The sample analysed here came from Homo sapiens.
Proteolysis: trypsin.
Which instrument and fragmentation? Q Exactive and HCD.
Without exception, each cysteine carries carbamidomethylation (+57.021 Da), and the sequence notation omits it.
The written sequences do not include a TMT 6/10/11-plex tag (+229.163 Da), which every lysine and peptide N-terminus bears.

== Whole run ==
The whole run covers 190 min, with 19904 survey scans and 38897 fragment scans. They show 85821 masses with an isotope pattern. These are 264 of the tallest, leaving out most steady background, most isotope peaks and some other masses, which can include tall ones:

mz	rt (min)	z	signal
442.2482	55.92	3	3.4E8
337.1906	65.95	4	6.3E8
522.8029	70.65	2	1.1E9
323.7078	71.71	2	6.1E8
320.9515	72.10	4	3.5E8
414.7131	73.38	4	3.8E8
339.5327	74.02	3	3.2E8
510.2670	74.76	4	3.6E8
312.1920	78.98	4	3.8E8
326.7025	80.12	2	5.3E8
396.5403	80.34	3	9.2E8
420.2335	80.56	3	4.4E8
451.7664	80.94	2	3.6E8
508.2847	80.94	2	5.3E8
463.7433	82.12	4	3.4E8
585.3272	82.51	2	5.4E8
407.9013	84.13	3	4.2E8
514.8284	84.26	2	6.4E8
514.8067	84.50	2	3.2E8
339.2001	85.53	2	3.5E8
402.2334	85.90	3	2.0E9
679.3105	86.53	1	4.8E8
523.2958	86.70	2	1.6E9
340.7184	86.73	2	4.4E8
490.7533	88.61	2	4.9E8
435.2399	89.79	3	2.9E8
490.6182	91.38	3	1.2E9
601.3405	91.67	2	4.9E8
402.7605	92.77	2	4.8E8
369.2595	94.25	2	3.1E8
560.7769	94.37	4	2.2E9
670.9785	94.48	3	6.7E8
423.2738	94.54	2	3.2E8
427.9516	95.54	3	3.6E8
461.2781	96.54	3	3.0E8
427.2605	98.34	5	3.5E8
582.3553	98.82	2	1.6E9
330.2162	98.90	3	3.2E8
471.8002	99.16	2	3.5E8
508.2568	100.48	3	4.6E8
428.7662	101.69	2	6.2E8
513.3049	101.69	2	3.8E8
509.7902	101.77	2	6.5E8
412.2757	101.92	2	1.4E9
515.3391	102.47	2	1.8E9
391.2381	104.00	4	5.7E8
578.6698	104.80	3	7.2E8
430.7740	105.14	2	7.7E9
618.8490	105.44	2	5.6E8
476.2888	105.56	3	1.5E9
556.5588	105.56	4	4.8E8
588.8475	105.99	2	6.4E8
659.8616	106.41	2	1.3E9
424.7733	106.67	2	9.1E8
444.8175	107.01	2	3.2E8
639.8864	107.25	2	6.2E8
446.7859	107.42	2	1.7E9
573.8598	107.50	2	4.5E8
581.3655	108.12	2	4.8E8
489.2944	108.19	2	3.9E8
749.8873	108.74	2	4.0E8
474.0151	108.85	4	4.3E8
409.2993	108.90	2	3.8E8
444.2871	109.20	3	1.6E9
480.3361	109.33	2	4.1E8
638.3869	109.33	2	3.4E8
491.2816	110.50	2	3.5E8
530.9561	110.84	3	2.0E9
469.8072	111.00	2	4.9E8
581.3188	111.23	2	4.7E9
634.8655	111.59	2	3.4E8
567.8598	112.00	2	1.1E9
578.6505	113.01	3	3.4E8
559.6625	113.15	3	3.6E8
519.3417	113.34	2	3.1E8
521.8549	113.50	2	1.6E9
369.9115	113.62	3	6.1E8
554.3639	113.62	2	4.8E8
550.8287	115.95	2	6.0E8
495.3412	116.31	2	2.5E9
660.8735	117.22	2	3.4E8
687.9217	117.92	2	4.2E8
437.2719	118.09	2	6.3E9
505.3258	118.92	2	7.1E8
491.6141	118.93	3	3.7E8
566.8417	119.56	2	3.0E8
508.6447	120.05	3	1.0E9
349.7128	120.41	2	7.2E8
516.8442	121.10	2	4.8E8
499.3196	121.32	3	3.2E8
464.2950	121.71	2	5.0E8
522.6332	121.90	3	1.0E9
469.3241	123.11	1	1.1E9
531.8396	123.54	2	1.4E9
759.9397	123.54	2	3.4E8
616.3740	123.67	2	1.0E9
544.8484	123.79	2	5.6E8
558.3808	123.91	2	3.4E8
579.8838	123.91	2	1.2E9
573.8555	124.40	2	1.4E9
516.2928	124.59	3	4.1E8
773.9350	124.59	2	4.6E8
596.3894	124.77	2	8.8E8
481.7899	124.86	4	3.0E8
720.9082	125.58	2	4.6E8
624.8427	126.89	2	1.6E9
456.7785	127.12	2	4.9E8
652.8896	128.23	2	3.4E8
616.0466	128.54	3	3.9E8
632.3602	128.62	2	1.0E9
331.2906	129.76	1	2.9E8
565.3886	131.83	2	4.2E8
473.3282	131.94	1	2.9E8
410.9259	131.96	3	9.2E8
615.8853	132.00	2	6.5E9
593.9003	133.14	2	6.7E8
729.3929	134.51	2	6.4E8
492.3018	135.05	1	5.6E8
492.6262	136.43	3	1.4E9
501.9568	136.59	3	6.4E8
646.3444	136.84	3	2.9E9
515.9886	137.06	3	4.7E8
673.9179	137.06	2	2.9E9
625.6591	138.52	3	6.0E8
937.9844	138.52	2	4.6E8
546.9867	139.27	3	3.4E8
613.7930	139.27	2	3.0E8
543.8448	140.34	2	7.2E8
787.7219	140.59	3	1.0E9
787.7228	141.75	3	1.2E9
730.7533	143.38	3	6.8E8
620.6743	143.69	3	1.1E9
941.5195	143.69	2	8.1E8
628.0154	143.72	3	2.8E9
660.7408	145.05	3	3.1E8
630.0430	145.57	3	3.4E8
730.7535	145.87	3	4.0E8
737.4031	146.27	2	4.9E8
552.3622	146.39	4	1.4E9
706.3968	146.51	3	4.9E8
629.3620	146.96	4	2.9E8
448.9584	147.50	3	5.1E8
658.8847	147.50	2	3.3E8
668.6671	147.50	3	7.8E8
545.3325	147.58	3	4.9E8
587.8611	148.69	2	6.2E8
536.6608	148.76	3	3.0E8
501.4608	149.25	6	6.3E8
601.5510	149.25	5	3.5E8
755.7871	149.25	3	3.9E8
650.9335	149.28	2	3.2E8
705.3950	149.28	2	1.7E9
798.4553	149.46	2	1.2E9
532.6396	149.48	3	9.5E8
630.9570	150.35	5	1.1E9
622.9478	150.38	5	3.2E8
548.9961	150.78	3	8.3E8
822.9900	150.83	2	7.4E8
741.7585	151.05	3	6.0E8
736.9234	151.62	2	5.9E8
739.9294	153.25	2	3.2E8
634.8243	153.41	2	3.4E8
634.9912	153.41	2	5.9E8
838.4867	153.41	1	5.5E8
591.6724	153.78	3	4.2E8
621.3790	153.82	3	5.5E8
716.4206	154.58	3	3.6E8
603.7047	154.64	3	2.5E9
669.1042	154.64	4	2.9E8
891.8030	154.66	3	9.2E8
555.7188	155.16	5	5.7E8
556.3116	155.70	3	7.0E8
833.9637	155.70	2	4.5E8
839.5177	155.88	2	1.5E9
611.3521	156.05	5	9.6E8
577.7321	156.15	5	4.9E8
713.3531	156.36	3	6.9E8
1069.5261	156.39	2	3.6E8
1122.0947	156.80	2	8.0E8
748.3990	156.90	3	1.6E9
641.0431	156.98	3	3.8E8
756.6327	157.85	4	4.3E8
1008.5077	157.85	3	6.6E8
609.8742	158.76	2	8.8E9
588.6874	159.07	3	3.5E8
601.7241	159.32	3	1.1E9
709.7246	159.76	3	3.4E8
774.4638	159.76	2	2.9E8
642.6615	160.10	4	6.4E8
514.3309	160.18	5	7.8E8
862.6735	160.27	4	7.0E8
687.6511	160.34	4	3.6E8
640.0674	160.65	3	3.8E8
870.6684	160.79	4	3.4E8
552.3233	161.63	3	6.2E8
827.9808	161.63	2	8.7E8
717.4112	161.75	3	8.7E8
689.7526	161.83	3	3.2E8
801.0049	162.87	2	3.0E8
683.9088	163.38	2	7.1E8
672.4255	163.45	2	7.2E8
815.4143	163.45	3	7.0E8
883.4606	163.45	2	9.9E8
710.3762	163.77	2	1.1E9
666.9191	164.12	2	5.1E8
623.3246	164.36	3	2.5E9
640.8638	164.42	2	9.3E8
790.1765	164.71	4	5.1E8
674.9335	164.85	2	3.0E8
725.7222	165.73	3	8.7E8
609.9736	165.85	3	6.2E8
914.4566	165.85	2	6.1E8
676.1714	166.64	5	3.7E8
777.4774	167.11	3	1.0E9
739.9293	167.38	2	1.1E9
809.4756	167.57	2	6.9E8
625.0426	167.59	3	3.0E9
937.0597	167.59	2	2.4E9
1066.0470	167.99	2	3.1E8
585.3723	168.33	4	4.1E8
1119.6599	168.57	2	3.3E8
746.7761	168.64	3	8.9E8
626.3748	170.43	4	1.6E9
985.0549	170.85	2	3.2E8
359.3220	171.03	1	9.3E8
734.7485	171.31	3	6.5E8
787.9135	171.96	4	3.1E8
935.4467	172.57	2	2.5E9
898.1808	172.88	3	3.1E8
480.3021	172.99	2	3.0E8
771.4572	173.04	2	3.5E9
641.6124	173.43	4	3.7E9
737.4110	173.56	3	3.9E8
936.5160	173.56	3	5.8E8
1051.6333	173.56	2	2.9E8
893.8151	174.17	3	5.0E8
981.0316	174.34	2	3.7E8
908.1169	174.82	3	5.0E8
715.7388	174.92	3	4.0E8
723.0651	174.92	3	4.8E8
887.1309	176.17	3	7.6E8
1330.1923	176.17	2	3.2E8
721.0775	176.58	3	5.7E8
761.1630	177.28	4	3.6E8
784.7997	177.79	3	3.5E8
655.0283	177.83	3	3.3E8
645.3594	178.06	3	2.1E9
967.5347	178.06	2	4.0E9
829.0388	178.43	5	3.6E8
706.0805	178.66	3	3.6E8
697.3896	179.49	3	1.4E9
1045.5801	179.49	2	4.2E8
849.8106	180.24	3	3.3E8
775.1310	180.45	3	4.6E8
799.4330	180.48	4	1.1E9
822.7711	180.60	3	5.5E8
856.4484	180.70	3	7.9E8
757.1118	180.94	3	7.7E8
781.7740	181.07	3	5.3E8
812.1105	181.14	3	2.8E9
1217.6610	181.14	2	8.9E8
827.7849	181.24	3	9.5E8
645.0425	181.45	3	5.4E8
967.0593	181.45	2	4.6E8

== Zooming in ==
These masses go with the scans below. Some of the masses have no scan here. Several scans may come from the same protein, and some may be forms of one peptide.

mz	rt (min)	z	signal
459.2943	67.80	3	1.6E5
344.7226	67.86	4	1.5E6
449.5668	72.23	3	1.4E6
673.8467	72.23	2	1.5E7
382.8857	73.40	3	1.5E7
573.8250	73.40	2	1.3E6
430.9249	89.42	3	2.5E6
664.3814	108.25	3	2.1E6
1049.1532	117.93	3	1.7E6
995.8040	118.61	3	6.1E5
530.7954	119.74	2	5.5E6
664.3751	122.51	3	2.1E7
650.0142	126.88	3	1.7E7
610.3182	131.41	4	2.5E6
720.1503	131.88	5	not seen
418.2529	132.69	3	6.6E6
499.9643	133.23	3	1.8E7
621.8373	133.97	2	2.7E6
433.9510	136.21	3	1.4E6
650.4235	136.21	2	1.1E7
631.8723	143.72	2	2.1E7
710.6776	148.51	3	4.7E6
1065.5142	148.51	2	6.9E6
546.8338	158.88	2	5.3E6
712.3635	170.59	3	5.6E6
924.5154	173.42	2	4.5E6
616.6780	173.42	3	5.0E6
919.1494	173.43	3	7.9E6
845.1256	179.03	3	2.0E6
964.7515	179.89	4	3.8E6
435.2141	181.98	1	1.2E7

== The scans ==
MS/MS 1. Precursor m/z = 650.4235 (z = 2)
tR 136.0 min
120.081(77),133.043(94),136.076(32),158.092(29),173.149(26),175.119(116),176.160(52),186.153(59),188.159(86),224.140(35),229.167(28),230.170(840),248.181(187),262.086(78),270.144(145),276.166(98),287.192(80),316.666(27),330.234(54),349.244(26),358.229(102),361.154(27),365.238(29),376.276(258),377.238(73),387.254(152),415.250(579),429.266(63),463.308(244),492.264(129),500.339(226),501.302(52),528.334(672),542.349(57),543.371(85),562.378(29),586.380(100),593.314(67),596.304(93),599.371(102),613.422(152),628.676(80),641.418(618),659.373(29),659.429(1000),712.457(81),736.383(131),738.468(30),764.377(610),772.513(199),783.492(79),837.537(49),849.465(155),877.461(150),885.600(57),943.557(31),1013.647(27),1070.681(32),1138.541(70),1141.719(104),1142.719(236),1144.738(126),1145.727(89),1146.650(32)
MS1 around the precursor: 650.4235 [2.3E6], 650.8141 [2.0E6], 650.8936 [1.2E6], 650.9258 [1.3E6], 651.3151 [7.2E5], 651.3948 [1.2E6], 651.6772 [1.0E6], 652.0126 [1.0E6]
Possible peptides:
1) GQLLPVSK | 99%
Annotated peaks:
  659.429 y4
  230.170 intact tag
  528.334 b3
  641.418 b4
  415.250 b2
  376.276 y1
  463.308 y2
  500.339 a3
  772.513 y5
  387.254 a2
  613.422 a4
  287.192 b1
  885.600 y6
  837.537 b6
  738.468 b5
  562.378 y3
  1013.647 y7

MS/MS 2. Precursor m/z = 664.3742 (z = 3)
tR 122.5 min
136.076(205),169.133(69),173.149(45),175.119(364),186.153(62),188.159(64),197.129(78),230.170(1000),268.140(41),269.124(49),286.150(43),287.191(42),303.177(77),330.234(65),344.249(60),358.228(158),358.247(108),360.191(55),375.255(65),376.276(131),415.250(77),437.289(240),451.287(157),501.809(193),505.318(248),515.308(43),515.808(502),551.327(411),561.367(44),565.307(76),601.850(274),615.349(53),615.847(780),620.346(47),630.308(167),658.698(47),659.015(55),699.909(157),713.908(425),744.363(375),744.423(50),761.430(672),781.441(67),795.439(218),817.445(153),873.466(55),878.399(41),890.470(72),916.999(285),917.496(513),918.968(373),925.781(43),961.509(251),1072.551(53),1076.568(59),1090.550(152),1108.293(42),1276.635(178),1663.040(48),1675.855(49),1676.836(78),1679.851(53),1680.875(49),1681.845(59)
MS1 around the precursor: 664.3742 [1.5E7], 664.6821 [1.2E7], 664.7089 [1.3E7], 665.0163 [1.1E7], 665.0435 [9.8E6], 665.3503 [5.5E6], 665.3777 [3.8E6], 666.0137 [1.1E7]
Possible peptides:
1) QKWEAEPVYVQR | 99%
Annotated peaks:
  230.170 intact tag
  615.847 b6^2+
  761.430 y6
  515.808 b4^2+
  713.908 b8^2+
  551.327 b5^2+
  175.119 y1
  961.509 y8
  795.439 b9^2+
  136.076 immonium Y
  1276.635 y10
  630.308 y10-NH3^2+
  358.228 b1
  451.287 b3^2+
  817.445 y11^2+
  1090.550 y9
  358.247 b2^2+
  197.129 internal-PV
  303.177 y2
  565.307 y4
  890.470 y7
  169.133 internal-PV-CO
  330.234 a1
  360.191 internal-PVY
  1072.551 y9-H2O
  744.423 internal-KWEA
  658.698 precursor-NH3^3+
  286.150 y2-NH3

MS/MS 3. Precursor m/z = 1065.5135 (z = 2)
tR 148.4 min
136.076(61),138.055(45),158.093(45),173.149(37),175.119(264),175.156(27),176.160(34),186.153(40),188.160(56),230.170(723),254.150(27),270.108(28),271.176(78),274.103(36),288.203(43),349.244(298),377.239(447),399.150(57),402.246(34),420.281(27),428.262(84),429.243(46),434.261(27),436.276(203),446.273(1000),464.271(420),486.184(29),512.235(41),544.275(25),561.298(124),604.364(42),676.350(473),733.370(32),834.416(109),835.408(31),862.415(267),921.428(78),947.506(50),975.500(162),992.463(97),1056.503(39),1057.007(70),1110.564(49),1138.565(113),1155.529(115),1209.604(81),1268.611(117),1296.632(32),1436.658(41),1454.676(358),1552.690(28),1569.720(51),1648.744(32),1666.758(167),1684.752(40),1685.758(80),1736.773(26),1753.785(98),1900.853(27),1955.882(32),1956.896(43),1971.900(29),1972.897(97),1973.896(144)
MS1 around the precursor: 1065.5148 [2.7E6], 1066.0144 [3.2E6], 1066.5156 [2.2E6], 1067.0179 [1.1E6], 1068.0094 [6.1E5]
Possible peptides:
1) FSPDGELYASGSEDGTLR | 99%
Annotated peaks:
  446.273 y4
  230.170 intact tag
  676.350 b4
  377.239 b1
  464.271 b2
  1454.676 y14
  349.244 a1
  862.415 b6
  175.119 y1
  436.276 a2
  1666.758 y16
  975.500 b7
  561.298 y5
  1268.611 y12
  1155.529 y11
  1138.565 b8
  834.416 a6
  1753.785 y17
  992.463 y10
  428.262 y4-H2O
  1209.604 b9
  1685.758 b14 13C
  921.428 y9
  271.176 y2-NH3
  1057.007 precursor-NH3^2+
  136.076 immonium Y
  399.150 internal-PDGE
  1569.720 b13
  947.506 a7
  1110.564 a8
  429.243 y4-NH3
  158.093 y1-NH3
  288.203 y2
  1436.658 y14-H2O
  512.235 internal-PDGEL
  1684.752 b14
  1056.503 precursor-H2O^2+
  274.103 internal-GSE
  1648.744 y16-H2O
  733.370 b5
  1296.632 b10
  1552.690 y15-NH3
  270.108 internal-PDG
  1736.773 y17-NH3
  544.275 y5-NH3

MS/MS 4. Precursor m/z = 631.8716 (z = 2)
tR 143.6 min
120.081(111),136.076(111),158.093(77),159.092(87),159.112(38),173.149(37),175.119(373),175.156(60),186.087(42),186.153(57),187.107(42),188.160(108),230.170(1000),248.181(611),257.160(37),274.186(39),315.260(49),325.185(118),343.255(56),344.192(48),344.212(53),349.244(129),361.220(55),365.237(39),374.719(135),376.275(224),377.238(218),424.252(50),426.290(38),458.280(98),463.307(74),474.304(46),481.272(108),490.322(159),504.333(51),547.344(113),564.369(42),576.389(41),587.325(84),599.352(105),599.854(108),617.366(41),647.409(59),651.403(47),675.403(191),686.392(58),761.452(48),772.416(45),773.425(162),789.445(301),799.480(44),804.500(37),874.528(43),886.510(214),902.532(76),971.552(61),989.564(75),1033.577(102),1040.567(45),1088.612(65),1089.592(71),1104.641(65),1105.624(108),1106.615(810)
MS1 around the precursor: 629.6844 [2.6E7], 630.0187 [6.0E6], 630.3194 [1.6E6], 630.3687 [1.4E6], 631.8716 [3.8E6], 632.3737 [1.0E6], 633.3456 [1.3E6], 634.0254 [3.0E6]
Possible peptides:
1) FLGQNLSVR | 99%
Annotated peaks:
  230.170 intact tag
  175.119 y1
  789.445 b5
  377.238 b1
  886.510 y8
  675.403 b4
  773.425 y7
  490.322 b2
  349.244 a1
  547.344 b3
  120.081 immonium F
  158.093 y1-NH3
  902.532 b6
  989.564 b7
  971.552 b7-H2O
  647.409 a4
  361.220 y3
  761.452 a5
  344.192 y3-NH3
  474.304 y4
  772.416 b5-NH3
  274.186 y2
  257.160 y2-NH3

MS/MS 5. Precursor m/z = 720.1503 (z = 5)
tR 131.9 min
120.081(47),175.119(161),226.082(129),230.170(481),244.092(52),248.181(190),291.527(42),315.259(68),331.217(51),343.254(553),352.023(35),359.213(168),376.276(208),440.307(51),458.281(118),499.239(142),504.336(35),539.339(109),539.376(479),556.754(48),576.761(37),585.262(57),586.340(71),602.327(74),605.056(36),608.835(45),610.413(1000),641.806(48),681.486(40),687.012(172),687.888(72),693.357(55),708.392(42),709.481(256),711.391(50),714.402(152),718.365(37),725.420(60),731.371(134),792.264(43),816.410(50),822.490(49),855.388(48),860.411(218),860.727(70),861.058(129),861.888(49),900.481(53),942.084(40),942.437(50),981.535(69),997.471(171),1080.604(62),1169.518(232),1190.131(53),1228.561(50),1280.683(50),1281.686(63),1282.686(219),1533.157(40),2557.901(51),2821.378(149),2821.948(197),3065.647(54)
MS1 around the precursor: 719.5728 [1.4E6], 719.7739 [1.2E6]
Possible peptides:
1) LPVAVNEQTGNGERDEM(ox)DLLGDHEENLAER via the M+1 peak | 80%
2) LPVAVNEQTGN(deam)GERDEM(ox)DLLGDHEENLAER | 5%
Annotated peaks under the best match:
  610.413 b4
  343.254 b1
  230.170 intact tag
  539.376 b3
  709.481 b5
  1169.518 y10
  860.411 y7
  997.471 y8
  175.119 y1
  499.239 y8^2+
  731.371 y6
  226.082 internal-NE-H2O
  602.327 y5
  315.259 a1
  585.262 y10^2+
  244.092 internal-NE
  440.307 b2
  556.754 y9^2+
  641.806 y11^2+
  681.486 a5

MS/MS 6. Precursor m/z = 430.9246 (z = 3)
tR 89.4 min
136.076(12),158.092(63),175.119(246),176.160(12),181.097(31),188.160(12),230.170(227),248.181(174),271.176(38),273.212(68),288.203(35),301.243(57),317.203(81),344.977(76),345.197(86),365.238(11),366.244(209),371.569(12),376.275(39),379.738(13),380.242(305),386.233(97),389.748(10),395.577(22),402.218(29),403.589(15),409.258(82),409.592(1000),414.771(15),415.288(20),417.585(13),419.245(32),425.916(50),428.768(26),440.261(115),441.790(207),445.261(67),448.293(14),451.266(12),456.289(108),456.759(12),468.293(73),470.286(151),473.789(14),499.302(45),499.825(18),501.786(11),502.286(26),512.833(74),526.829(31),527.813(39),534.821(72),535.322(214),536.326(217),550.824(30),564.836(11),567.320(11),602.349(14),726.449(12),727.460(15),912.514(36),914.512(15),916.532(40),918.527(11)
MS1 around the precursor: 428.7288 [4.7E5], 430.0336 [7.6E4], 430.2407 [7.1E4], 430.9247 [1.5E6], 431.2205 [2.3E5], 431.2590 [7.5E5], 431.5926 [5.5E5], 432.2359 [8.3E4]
Possible peptides:
1) DGKPM(ox)LR | 99%
Annotated peaks:
  409.592 precursor-CH4SO^3+
  380.242 b3^2+
  175.119 y1
  230.170 intact tag
  441.790 y6-CH4SO^2+
  345.197 b1
  317.203 a1
  468.293 y4-CH4SO
  158.092 y1-NH3
  271.176 y2-NH3
  288.203 y2
  402.218 b2
  502.286 b5^2+
  428.768 b4^2+
  473.789 y6^2+

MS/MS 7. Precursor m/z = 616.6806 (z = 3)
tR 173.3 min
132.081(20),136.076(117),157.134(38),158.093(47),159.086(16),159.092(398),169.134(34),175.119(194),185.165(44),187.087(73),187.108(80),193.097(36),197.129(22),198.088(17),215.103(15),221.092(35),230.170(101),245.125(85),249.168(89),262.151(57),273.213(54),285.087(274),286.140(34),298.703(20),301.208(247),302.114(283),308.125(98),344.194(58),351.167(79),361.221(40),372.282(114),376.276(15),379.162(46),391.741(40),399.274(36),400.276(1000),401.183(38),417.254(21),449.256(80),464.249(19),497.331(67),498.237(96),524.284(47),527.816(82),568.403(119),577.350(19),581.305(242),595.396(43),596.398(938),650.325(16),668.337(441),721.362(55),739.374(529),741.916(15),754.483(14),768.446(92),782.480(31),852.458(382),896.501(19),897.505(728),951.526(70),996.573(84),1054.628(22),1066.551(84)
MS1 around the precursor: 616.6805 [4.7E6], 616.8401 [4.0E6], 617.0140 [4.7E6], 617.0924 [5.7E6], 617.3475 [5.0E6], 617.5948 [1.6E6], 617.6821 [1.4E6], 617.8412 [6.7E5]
Possible peptides:
1) AVPVWDVLASGYVSR | 99%
Annotated peaks:
  400.276 b2
  596.398 b4
  897.505 b6
  739.374 y7
  668.337 y6
  159.092 immonium W
  852.458 y8
  302.114 internal-WD
  301.208 b1
  581.305 y5
  175.119 y1
  568.403 a4
  136.076 immonium Y
  372.282 a2
  230.170 intact tag
  308.125 internal-SGY
  498.237 internal-PVWD
  245.125 y2-NH3
  996.573 b7
  1066.551 y10
  187.108 internal-VS
  951.526 y9
  497.331 b3
  344.194 y3-NH3
  262.151 y2
  721.362 y7-H2O
  273.213 a1
  524.284 y4
  158.093 y1-NH3
  379.162 internal-ASGY
  361.221 y3
  401.183 internal-VWD
  193.097 internal-GY-CO
  221.092 internal-GY
  169.134 internal-VP-CO
  782.480 b5
  197.129 internal-VP
  650.325 y6-H2O
  215.103 internal-DV
  754.483 a5

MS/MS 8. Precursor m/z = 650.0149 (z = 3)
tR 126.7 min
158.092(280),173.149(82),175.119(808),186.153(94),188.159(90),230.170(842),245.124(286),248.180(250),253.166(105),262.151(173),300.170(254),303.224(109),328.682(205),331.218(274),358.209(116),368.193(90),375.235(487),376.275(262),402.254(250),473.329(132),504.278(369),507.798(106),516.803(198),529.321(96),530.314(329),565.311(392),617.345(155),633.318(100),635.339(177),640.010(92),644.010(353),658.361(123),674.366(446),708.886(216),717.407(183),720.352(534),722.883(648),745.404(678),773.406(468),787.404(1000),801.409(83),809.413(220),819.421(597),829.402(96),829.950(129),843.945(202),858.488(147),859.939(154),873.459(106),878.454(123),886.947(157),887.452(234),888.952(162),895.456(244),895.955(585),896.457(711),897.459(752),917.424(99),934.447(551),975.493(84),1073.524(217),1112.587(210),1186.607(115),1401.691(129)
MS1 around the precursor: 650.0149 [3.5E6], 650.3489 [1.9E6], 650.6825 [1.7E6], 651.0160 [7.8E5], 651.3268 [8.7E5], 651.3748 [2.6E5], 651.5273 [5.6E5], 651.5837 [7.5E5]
Possible peptides:
1) TAQSGALRDVSEELSR | 99%
Annotated peaks:
  787.404 b13^2+
  230.170 intact tag
  175.119 y1
  745.404 b6
  722.883 b12^2+
  819.421 y7
  934.447 y8
  720.352 y6
  375.235 y3
  674.366 b5
  565.311 b9^2+
  504.278 y4
  644.010 precursor-H2O^3+
  530.314 b3
  245.124 y2-NH3
  158.092 y1-NH3
  331.218 b1
  402.254 b2
  809.413 y15^2+
  1073.524 y9-NH3
  1112.587 b9-NH3
  843.945 b14^2+
  717.407 a6
  262.151 y2
  617.345 b4
  858.488 b7
  1401.691 y13-NH3
  878.454 b15-H2O^2+
  658.361 b11^2+
  358.209 y3-NH3
  1186.607 y10-NH3
  303.224 a1
  507.798 b8^2+
  633.318 y5
  917.424 y8-NH3
  801.409 y7-H2O

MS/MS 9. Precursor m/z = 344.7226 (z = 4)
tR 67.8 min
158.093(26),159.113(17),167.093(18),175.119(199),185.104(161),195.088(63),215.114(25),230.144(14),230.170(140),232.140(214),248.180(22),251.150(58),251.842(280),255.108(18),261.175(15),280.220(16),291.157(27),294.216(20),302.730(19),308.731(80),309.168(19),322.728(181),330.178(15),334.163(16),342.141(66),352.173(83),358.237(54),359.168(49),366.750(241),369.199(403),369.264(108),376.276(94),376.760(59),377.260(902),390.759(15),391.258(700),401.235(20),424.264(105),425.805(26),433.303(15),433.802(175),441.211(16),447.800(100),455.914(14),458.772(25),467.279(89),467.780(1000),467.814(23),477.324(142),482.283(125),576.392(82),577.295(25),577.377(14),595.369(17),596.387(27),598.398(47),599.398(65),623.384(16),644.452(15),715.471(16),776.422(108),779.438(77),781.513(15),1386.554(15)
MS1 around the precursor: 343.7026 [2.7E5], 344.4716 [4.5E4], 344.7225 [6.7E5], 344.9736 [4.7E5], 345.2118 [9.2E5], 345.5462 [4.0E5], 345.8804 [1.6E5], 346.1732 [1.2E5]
Possible peptides:
1) KGHLIHGR | 99%
Annotated peaks:
  391.258 b3^2+
  369.199 y3
  232.140 y2
  175.119 y1
  322.728 b2^2+
  185.104 y3^2+
  230.170 intact tag
  482.283 y4
  447.800 b4^2+
  352.173 y3-NH3
  158.093 y1-NH3
  215.114 y2-NH3
  294.216 b1^2+
  595.369 y5
  644.452 b2
  781.513 b3
  261.175 b3^3+

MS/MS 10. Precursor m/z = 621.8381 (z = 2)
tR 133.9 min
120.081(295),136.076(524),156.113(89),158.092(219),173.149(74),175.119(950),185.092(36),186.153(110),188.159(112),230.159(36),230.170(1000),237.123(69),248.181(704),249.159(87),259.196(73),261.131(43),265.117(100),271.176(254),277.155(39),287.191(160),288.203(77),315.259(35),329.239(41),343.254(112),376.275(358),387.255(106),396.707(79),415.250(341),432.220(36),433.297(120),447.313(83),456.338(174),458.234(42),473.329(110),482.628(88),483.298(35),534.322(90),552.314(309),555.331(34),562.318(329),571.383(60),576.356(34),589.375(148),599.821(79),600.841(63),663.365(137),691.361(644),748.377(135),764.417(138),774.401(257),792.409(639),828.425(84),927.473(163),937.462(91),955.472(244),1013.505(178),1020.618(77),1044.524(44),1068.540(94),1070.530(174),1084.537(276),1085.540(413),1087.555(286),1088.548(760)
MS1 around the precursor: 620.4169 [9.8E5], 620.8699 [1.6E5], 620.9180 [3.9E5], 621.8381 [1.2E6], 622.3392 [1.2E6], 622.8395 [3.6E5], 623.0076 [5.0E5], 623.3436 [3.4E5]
Possible peptides:
1) GQFETYLR | 99%
Annotated peaks:
  230.170 intact tag
  175.119 y1
  691.361 b4
  792.409 b5
  136.076 immonium Y
  415.250 b2
  562.318 b3
  552.314 y4
  120.081 immonium F
  774.401 b5-H2O
  271.176 y2-NH3
  955.472 b6
  158.092 y1-NH3
  927.473 a6
  287.191 b1
  764.417 a5
  663.365 a4
  387.255 a2
  265.117 internal-TY
  937.462 b6-H2O
  534.322 a3
  249.159 internal-YL-CO
  828.425 y6
  288.203 y2
  259.196 a1
  237.123 internal-TY-CO
  277.155 internal-YL

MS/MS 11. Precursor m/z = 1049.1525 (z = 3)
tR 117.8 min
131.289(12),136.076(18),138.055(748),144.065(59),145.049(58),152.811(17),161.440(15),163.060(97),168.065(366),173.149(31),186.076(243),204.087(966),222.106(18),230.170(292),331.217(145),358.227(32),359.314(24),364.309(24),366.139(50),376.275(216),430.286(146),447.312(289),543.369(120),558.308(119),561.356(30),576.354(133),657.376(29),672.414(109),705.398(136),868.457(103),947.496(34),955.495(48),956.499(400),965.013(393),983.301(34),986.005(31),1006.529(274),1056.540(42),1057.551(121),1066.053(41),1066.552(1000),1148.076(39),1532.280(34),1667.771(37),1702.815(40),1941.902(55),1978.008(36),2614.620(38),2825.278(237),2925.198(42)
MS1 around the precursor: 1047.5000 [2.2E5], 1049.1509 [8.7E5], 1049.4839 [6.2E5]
Possible peptides:
1) TVLEN(HexNAc2Hex5)STSYEEAK | 90%
Annotated peaks:
  1066.552 Y1^2+
  204.087 HexNAc
  138.055 HexNAc fragment
  965.013 Y0^2+
  168.065 HexNAc-2H2O
  230.170 intact tag
  447.312 y2
  186.076 HexNAc-H2O
  376.275 y1
  430.286 b2
  331.217 b1
  705.398 y4
  576.354 y3
  543.369 b3
  672.414 b4
  868.457 y5
  144.065 HexNAc fragment
  366.139 HexHexNAc
  955.495 y6
  1056.540 y7
  136.076 immonium Y

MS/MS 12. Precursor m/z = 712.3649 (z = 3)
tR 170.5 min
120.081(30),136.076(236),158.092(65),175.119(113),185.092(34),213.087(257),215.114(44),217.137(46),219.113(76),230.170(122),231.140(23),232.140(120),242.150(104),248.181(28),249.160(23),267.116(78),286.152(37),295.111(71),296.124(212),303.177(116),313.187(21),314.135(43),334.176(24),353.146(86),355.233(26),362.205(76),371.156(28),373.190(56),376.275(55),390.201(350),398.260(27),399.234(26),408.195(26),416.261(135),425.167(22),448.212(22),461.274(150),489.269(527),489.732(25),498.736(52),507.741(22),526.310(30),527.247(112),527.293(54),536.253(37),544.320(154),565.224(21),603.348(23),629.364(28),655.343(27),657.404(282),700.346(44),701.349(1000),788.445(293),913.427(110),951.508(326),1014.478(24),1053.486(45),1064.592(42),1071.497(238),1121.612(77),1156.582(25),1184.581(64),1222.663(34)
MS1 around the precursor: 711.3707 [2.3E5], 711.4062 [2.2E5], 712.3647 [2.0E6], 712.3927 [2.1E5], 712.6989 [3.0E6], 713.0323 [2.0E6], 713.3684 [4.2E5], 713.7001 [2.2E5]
Possible peptides:
1) CVPDPDTGLYMLQLAGR | 99%
Annotated peaks:
  701.349 b4
  489.269 b2
  390.201 b1
  951.508 y8
  788.445 y7
  657.404 y6
  213.087 internal-PD
  1071.497 b8
  136.076 immonium Y
  296.124 internal-PDT-H2O
  544.320 y5
  461.274 a2
  416.261 y4
  230.170 intact tag
  232.140 y2
  303.177 y3
  175.119 y1
  913.427 b6
  242.150 internal-LQ
  267.116 internal-YM-CO
  1121.612 y10
  362.205 a1
  295.111 internal-YM
  158.092 y1-NH3
  1184.581 b9
  373.190 internal-MLQ
  527.293 y5-NH3
  1053.486 b8-H2O
  215.114 y2-NH3
  314.135 internal-PDT
  1064.592 y9
  286.152 y3-NH3
  536.253 internal-YMLQ
  1222.663 y11
  185.092 internal-PD-CO
  371.156 internal-PDTG
  408.195 internal-LYM
  355.233 internal-LQL
  399.234 y4-NH3
  1156.582 a9
  1014.478 b7
  334.176 internal-GLY
  425.167 internal-PDPD
  313.187 internal-QLA

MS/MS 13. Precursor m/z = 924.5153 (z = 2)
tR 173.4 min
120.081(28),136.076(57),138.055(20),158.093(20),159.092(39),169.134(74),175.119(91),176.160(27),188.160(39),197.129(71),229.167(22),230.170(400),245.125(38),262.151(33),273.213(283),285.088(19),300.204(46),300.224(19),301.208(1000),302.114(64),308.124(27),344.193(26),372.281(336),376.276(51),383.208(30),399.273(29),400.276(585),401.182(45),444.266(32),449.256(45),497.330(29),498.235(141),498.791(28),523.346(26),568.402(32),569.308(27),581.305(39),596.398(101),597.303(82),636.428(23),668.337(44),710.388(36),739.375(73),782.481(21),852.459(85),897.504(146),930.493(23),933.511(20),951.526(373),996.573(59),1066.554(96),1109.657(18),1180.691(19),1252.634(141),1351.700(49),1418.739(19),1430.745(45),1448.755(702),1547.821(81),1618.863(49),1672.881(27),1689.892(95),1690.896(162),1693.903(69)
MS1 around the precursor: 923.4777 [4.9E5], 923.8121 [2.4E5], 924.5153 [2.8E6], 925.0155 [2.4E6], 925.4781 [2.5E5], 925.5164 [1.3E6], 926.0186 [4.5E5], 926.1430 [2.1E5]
The same neutral mass as scan 7, at another charge and at about the same time. The peaks in common include scan 7's y1, y2, y5, y6, y7, y8, y9 and y10.
Possible peptides:
1) AVPVWDVLASGYVSR | 99%
Annotated peaks:
  301.208 b1
  1448.755 y13
  400.276 b2
  230.170 intact tag
  951.526 y9
  372.281 a2
  273.213 a1
  897.504 b6
  498.235 internal-PVWD
  1252.634 y11
  596.398 b4
  1066.554 y10
  175.119 y1
  852.459 y8
  597.303 internal-PVWDV
  1547.821 y14
  169.134 internal-VP-CO
  739.375 y7
  197.129 internal-VP
  302.114 internal-WD
  996.573 b7
  136.076 immonium Y
  1351.700 y12
  1430.745 y13-H2O
  401.182 internal-VWD
  668.337 y6
  581.305 y5
  159.092 immonium W
  245.125 y2-NH3
  710.388 internal-PVWDVL
  262.151 y2
  568.402 a4
  383.208 internal-PVW
  497.330 b3
  308.124 internal-SGY
  344.193 y3-NH3
  782.481 b5
  933.511 y9-H2O
  158.093 y1-NH3
  1180.691 b9
  1109.657 b8

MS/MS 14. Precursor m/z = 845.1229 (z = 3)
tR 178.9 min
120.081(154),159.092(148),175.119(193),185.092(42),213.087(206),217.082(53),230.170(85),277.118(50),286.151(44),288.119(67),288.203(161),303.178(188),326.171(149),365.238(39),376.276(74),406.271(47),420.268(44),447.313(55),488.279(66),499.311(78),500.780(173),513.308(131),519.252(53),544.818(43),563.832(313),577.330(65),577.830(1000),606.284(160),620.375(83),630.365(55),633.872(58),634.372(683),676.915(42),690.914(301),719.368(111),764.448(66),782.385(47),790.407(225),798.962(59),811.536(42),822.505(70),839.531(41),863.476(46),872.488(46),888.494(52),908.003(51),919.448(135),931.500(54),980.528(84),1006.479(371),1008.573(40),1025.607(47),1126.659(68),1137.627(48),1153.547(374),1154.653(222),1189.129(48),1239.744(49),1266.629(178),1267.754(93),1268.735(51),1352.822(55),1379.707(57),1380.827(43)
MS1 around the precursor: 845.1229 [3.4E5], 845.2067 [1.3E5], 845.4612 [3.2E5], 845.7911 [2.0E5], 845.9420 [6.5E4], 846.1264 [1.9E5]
Possible peptides:
1) GRPVSLWELLFSEAISSEQR | 99%
Annotated peaks:
  577.830 b8^2+
  634.372 b9^2+
  1153.547 y10
  1006.479 y9
  690.914 b10^2+
  790.407 y7
  1154.653 b8
  175.119 y1
  303.178 y2
  1266.629 y11
  606.284 y5
  120.081 immonium F
  159.092 immonium W
  919.448 y8
  513.308 b7^2+
  719.368 y6
  230.170 intact tag
  822.505 b6-NH3
  1126.659 a8
  288.119 internal-SEA
  764.448 b11^2+
  798.962 b12-H2O^2+
  1379.707 y12
  1352.822 a10
  519.252 y4
  217.082 internal-SE
  908.003 b14^2+
  1137.627 b8-NH3
  1025.607 b7
  863.476 b13-H2O^2+
  872.488 b13^2+
  420.268 b6^2+
  286.151 y2-NH3
  1380.827 b10
  811.536 a6
  839.531 b6
  1008.573 b7-NH3

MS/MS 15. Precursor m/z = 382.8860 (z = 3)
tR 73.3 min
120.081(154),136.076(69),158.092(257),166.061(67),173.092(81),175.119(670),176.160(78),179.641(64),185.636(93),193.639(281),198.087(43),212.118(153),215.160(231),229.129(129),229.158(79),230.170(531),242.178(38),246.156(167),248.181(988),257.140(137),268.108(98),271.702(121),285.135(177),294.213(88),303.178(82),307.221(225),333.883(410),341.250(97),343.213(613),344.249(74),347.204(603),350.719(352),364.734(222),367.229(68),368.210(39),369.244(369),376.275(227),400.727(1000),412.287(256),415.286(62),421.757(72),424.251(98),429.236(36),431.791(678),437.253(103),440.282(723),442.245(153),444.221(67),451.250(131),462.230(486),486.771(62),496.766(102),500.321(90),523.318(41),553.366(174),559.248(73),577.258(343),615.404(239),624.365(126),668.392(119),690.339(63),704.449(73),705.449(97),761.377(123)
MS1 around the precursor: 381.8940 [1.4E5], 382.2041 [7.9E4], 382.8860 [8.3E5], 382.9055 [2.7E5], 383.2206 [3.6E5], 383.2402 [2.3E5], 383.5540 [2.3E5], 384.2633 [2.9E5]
Possible peptides:
1) RALDDTAR | 99%
Annotated peaks:
  400.727 b5^2+
  440.282 b2-NH3
  175.119 y1
  343.213 b4^2+
  347.204 y3
  230.170 intact tag
  462.230 y4
  577.258 y5
  193.639 b1^2+
  158.092 y1-NH3
  553.366 b3-NH3
  246.156 y2
  442.245 b6-H2O^2+
  451.250 b6^2+
  229.129 y2-NH3
  761.377 y7
  668.392 b4-NH3
  173.092 internal-TA
  229.158 b2^2+
  559.248 y5-H2O
  444.221 y4-H2O
  690.339 y6
  486.771 b7^2+

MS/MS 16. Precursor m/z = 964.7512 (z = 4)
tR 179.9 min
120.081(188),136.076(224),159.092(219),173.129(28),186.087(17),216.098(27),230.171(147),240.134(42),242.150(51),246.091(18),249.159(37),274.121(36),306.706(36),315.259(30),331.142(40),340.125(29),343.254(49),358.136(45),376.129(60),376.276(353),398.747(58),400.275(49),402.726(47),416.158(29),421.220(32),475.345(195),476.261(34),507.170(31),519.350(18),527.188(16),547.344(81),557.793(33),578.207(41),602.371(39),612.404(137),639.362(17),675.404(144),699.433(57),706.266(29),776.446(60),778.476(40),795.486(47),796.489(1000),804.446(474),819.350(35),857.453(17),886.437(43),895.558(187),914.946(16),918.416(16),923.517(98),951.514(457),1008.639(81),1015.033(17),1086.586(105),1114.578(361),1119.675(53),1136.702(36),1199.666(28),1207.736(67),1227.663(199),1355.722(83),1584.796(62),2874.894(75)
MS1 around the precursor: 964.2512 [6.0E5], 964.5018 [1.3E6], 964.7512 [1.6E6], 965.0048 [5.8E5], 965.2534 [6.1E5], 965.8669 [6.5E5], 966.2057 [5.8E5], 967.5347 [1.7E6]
Possible peptides:
1) LGFQEFYIQGGDWGSLICTNMAQLVPSHVK via the M+2 peak | 99%
Annotated peaks:
  796.489 y5
  804.446 b5
  951.514 b6
  1114.578 b7
  376.276 y1
  136.076 immonium Y
  159.092 immonium W
  1227.663 b8
  475.345 y2
  120.081 immonium F
  895.558 y6
  230.171 intact tag
  675.404 b4
  612.404 y3
  1086.586 a7
  923.517 a6
  1355.722 b9
  1008.639 y7
  547.344 b3
  1207.736 y9
  1584.796 b12
  776.446 a5
  376.129 internal-CTN
  398.747 y5^2+
  699.433 y4
  1119.675 y8-NH3
  242.150 internal-IQ
  400.275 b2
  343.254 b1
  358.136 internal-QGGD
  778.476 y5-H2O
  331.142 internal-WGS
  306.706 y3^2+
  1136.702 y8
  274.121 internal-IC
  421.220 internal-VPSH
  507.170 internal-CTNM
  315.259 a1
  416.158 internal-GGDW
  1199.666 a8
  216.098 internal-TN
  246.091 internal-NM
  519.350 a3
  857.453 y13^2+
  186.087 internal-QG

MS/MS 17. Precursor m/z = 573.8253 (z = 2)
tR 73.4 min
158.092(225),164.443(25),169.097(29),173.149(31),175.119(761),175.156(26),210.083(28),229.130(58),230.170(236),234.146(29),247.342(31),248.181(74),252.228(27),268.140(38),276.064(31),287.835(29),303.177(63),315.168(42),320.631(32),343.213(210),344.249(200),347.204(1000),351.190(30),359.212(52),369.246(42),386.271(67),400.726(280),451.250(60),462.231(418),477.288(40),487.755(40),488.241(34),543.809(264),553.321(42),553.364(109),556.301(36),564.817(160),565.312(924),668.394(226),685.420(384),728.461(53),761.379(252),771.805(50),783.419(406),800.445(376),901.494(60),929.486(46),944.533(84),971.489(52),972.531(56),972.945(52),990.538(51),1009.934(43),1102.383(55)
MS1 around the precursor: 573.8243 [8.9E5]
Same neutral mass as scan 15, at another charge and at about the same time. Recurring here: that scan's b4^2+, b5^2+, b6^2+, y1, y3, y4 and y7.
Possible peptides:
1) RALDDTAR | 90%
Annotated peaks:
  347.204 y3
  565.312 precursor-NH3^2+
  175.119 y1
  462.231 y4
  783.419 b5-NH3
  685.420 b4
  800.445 b5
  400.726 b5^2+
  761.379 y7
  230.170 intact tag
  668.394 b4-NH3
  158.092 y1-NH3
  343.213 b4^2+
  564.817 precursor-H2O^2+
  553.364 b3-NH3
  944.533 a7
  386.271 b1
  451.250 b6^2+
  901.494 b6
  229.130 y2-NH3
  972.531 b7

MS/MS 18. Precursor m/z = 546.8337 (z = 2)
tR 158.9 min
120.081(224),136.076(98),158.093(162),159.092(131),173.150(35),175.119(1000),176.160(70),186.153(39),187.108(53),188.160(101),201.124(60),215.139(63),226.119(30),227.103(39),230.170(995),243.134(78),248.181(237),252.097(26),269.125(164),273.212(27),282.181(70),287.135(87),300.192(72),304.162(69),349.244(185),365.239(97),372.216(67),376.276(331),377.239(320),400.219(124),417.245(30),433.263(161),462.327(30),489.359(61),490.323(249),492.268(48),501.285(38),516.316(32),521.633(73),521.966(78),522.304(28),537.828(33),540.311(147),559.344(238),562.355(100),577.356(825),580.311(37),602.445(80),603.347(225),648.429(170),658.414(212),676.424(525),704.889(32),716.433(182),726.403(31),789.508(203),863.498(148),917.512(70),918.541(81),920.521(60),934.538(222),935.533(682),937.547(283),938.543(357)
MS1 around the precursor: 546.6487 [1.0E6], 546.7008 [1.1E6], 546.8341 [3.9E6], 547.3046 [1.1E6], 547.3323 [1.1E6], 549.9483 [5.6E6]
Possible peptides:
1) FLSVLER | 99%
Annotated peaks:
  175.119 y1
  230.170 intact tag
  577.356 b3
  676.424 b4
  377.239 b1
  490.323 b2
  559.344 b3-H2O
  603.347 y5
  120.081 immonium F
  658.414 b4-H2O
  789.508 b5
  349.244 a1
  716.433 y6
  648.429 a4
  158.093 y1-NH3
  400.219 y3-NH3
  287.135 y2-NH3
  243.134 internal-LE
  300.192 internal-LSV
  282.181 internal-LSV-H2O
  304.162 y2
  215.139 internal-LE-CO
  201.124 internal-LS
  187.108 internal-SV
  537.828 precursor-H2O^2+
  516.316 y4
  417.245 y3
  462.327 a2

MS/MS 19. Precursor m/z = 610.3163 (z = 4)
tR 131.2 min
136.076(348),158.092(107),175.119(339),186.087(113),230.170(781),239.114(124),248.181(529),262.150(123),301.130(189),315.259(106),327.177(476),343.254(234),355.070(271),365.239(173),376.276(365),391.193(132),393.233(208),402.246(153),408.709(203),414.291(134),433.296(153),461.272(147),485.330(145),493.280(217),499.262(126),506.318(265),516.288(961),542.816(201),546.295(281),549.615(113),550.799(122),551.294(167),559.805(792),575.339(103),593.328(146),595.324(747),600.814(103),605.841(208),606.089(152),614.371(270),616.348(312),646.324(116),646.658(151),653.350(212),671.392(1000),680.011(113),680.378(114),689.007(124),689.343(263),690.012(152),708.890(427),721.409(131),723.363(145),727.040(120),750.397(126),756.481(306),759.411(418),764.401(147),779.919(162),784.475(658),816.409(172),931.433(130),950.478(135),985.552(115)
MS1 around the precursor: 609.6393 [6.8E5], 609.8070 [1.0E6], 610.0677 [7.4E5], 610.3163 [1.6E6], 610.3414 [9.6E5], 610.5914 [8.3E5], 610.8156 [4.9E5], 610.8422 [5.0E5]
Possible peptides:
1) YISQNDM(ox)IAILDYHNQVR | 99%
Annotated peaks:
  516.288 y4
  230.170 intact tag
  327.177 y5^2+
  136.076 immonium Y
  175.119 y1
  506.318 b2
  653.350 y5
  393.233 b1
  408.709 y6^2+
  365.239 a1
  816.409 y6
  402.246 y3
  950.478 b6
  721.409 b4
  931.433 y7
  499.262 y4-NH3
  158.092 y1-NH3
  575.339 b3-H2O

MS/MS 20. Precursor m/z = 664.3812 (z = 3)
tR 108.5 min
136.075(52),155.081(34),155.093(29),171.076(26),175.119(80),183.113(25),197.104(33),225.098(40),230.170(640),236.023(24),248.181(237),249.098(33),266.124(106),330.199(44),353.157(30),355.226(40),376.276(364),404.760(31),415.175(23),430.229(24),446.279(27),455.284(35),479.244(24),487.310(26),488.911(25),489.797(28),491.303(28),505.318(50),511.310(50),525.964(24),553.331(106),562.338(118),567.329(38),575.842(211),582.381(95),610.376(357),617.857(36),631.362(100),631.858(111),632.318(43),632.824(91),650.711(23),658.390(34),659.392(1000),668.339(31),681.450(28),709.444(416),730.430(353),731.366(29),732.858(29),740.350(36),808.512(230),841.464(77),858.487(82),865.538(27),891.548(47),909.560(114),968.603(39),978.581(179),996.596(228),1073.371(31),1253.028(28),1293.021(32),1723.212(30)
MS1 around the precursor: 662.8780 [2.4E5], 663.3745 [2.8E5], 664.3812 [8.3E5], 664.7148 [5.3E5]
Possible peptides:
1) PPSVVVTSHQAPGEK | 99%
Annotated peaks:
  659.392 y4
  230.170 intact tag
  709.444 b5
  376.276 y1
  610.376 b4
  730.430 y5
  808.512 b6
  996.596 b8
  978.581 b8-H2O
  562.338 y3
  909.560 b7
  631.858 b10^2+ 13C
  266.124 internal-HQ
  631.362 b10^2+
  582.381 a4
  858.487 y6
  841.464 y6-NH3
  505.318 y2
  511.310 b3
  891.548 b7-H2O
  330.199 y4^2+
  225.098 internal-SH
  968.603 a8
  567.329 b9^2+
  155.081 internal-PG
  197.104 internal-SH-CO
  353.157 internal-SHQ
  681.450 a5
  487.310 y2-H2O

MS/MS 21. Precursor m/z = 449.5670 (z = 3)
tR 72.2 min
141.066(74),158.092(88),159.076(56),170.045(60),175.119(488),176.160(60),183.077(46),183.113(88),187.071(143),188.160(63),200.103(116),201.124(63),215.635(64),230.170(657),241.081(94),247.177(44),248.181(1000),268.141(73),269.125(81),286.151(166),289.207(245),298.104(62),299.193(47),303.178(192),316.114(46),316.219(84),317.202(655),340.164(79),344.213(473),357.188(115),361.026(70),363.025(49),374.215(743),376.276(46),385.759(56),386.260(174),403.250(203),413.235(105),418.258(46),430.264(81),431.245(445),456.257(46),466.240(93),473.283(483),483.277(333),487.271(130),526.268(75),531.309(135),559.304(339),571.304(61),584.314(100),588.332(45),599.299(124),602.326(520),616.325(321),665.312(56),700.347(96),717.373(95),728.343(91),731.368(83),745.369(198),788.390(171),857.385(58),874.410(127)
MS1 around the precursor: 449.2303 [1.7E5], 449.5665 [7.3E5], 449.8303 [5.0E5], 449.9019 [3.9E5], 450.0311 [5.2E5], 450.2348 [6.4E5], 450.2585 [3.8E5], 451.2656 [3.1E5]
Possible peptides:
1) NSQGEEVAQR | 99%
Annotated peaks:
  374.215 y3
  230.170 intact tag
  602.326 y5
  175.119 y1
  473.283 y4
  344.213 b1
  431.245 b2
  559.304 b3
  616.325 b4
  403.250 a2
  745.369 b5
  303.178 y2
  788.390 y7
  286.151 y2-NH3
  187.071 internal-GE
  531.309 a3
  874.410 b6
  599.299 b4-NH3
  200.103 internal-AQ
  357.188 y3-NH3
  413.235 b2-H2O
  584.314 y5-H2O
  717.373 a5
  728.343 b5-NH3
  158.092 y1-NH3
  316.219 a1
  731.368 y6
  298.104 internal-GEE-H2O
  857.385 b6-NH3
  159.076 internal-GE-CO
  316.114 internal-GEE
  456.257 y4-NH3
  588.332 a4

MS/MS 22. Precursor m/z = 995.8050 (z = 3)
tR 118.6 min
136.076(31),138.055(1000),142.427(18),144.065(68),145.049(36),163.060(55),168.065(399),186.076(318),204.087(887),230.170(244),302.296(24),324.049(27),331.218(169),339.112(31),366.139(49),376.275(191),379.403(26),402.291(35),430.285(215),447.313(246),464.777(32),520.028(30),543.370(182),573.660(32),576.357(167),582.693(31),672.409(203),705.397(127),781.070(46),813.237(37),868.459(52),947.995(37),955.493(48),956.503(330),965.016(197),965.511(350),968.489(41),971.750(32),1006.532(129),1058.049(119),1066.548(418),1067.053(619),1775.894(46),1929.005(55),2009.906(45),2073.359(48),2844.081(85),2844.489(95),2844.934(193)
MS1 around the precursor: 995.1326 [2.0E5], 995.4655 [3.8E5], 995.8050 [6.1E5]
Possible peptides:
1) TVLEN(HexNAc2Hex4)STSYEEAK via the M+2 peak | 90%
Annotated peaks:
  138.055 HexNAc fragment
  204.087 HexNAc
  1067.053 Y1^2+ 13C
  1066.548 Y1^2+
  168.065 HexNAc-2H2O
  965.511 Y0^2+ 13C
  956.503 y6 13C
  186.076 HexNAc-H2O
  447.313 y2
  230.170 intact tag
  430.285 b2
  672.409 b4
  965.016 Y0^2+
  376.275 y1
  543.370 b3
  331.218 b1
  576.357 y3
  705.397 y4
  144.065 HexNAc fragment
  1929.005 Y0
  868.459 y5
  366.139 HexHexNAc
  955.493 y6
  402.291 a2
  136.076 immonium Y

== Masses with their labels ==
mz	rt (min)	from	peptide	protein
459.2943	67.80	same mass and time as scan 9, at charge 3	KGHLIHGR	ASAH1
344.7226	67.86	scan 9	KGHLIHGR	ASAH1
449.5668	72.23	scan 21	NSQGEEVAQR	LMNB1
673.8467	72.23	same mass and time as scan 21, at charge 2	NSQGEEVAQR	LMNB1
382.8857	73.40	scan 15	RALDDTAR	LMNB1
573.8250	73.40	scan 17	RALDDTAR	LMNB1
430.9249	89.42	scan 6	DGKPM(ox)LR	STRAP
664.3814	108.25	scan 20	PPSVVVTSHQAPGEK	AZGP1
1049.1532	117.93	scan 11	TVLEN(HexNAc2Hex5)STSYEEAK	ASAH1
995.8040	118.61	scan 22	TVLEN(HexNAc2Hex4)STSYEEAK via the M+2 peak	ASAH1
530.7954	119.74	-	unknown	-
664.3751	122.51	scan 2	QKWEAEPVYVQR	AZGP1
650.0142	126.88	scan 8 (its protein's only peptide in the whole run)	TAQSGALRDVSEELSR	TXLNA (rests on one peptide)
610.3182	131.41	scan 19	YISQNDM(ox)IAILDYHNQVR	PI15
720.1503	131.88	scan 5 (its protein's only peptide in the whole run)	LPVAVNEQTGNGERDEM(ox)DLLGDHEENLAER via the M+1 peak (uncertain)	PATL1 (rests on one peptide)
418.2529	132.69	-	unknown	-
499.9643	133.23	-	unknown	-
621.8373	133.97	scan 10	GQFETYLR	ASAH1
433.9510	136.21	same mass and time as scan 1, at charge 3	GQLLPVSK	EPPK1
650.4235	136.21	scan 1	GQLLPVSK	EPPK1
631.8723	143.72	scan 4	FLGQNLSVR	PI15
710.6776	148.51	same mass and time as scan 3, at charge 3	FSPDGELYASGSEDGTLR	STRAP
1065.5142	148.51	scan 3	FSPDGELYASGSEDGTLR	STRAP
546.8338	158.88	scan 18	FLSVLER	EPHX1
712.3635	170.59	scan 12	CVPDPDTGLYMLQLAGR	EPPK1
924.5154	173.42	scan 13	AVPVWDVLASGYVSR	EPPK1
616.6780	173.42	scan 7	AVPVWDVLASGYVSR	EPPK1
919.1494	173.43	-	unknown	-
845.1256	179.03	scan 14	GRPVSLWELLFSEAISSEQR	EPPK1
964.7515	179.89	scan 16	LGFQEFYIQGGDWGSLICTNMAQLVPSHVK via the M+2 peak	EPHX1
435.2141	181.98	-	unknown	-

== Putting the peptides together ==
- Scans 1, 7, 12, 13 and 14: 4 peptides of Epiplakin (EPPK1, P58107). These scans cover residues 90-97, 505-524, 2404-2420 and 2533-2547 of its 5088 residues.
- Scans 2 and 20: 2 peptides of Zinc-alpha-2-glycoprotein (AZGP1, P25311). These scans cover residues 166-177 and 206-220 of its 298 residues.
- Scans 3 and 6: 2 peptides of Serine-threonine kinase receptor-associated protein (STRAP, Q9Y3F4). These scans cover residues 38-44 and 273-290 of its 350 residues.
- Scans 4 and 19: 2 peptides of Peptidase inhibitor 15 (PI15, O43692). These scans cover residues 61-78 and 120-128 of its 258 residues.
- Scans 9, 10, 11 and 22: 3 peptides of Acid ceramidase (ASAH1, Q13510). These scans cover residues 152-159, 255-267 and 379-386 of its 395 residues.
- Scans 15, 17 and 21: 2 peptides of Lamin-B1 (LMNB1, P20700). These scans cover residues 91-98 and 533-542 of its 586 residues.
- Scans 16 and 18: 2 peptides of Epoxide hydrolase 1 (EPHX1, P07099). These scans cover residues 215-244 and 448-454 of its 455 residues.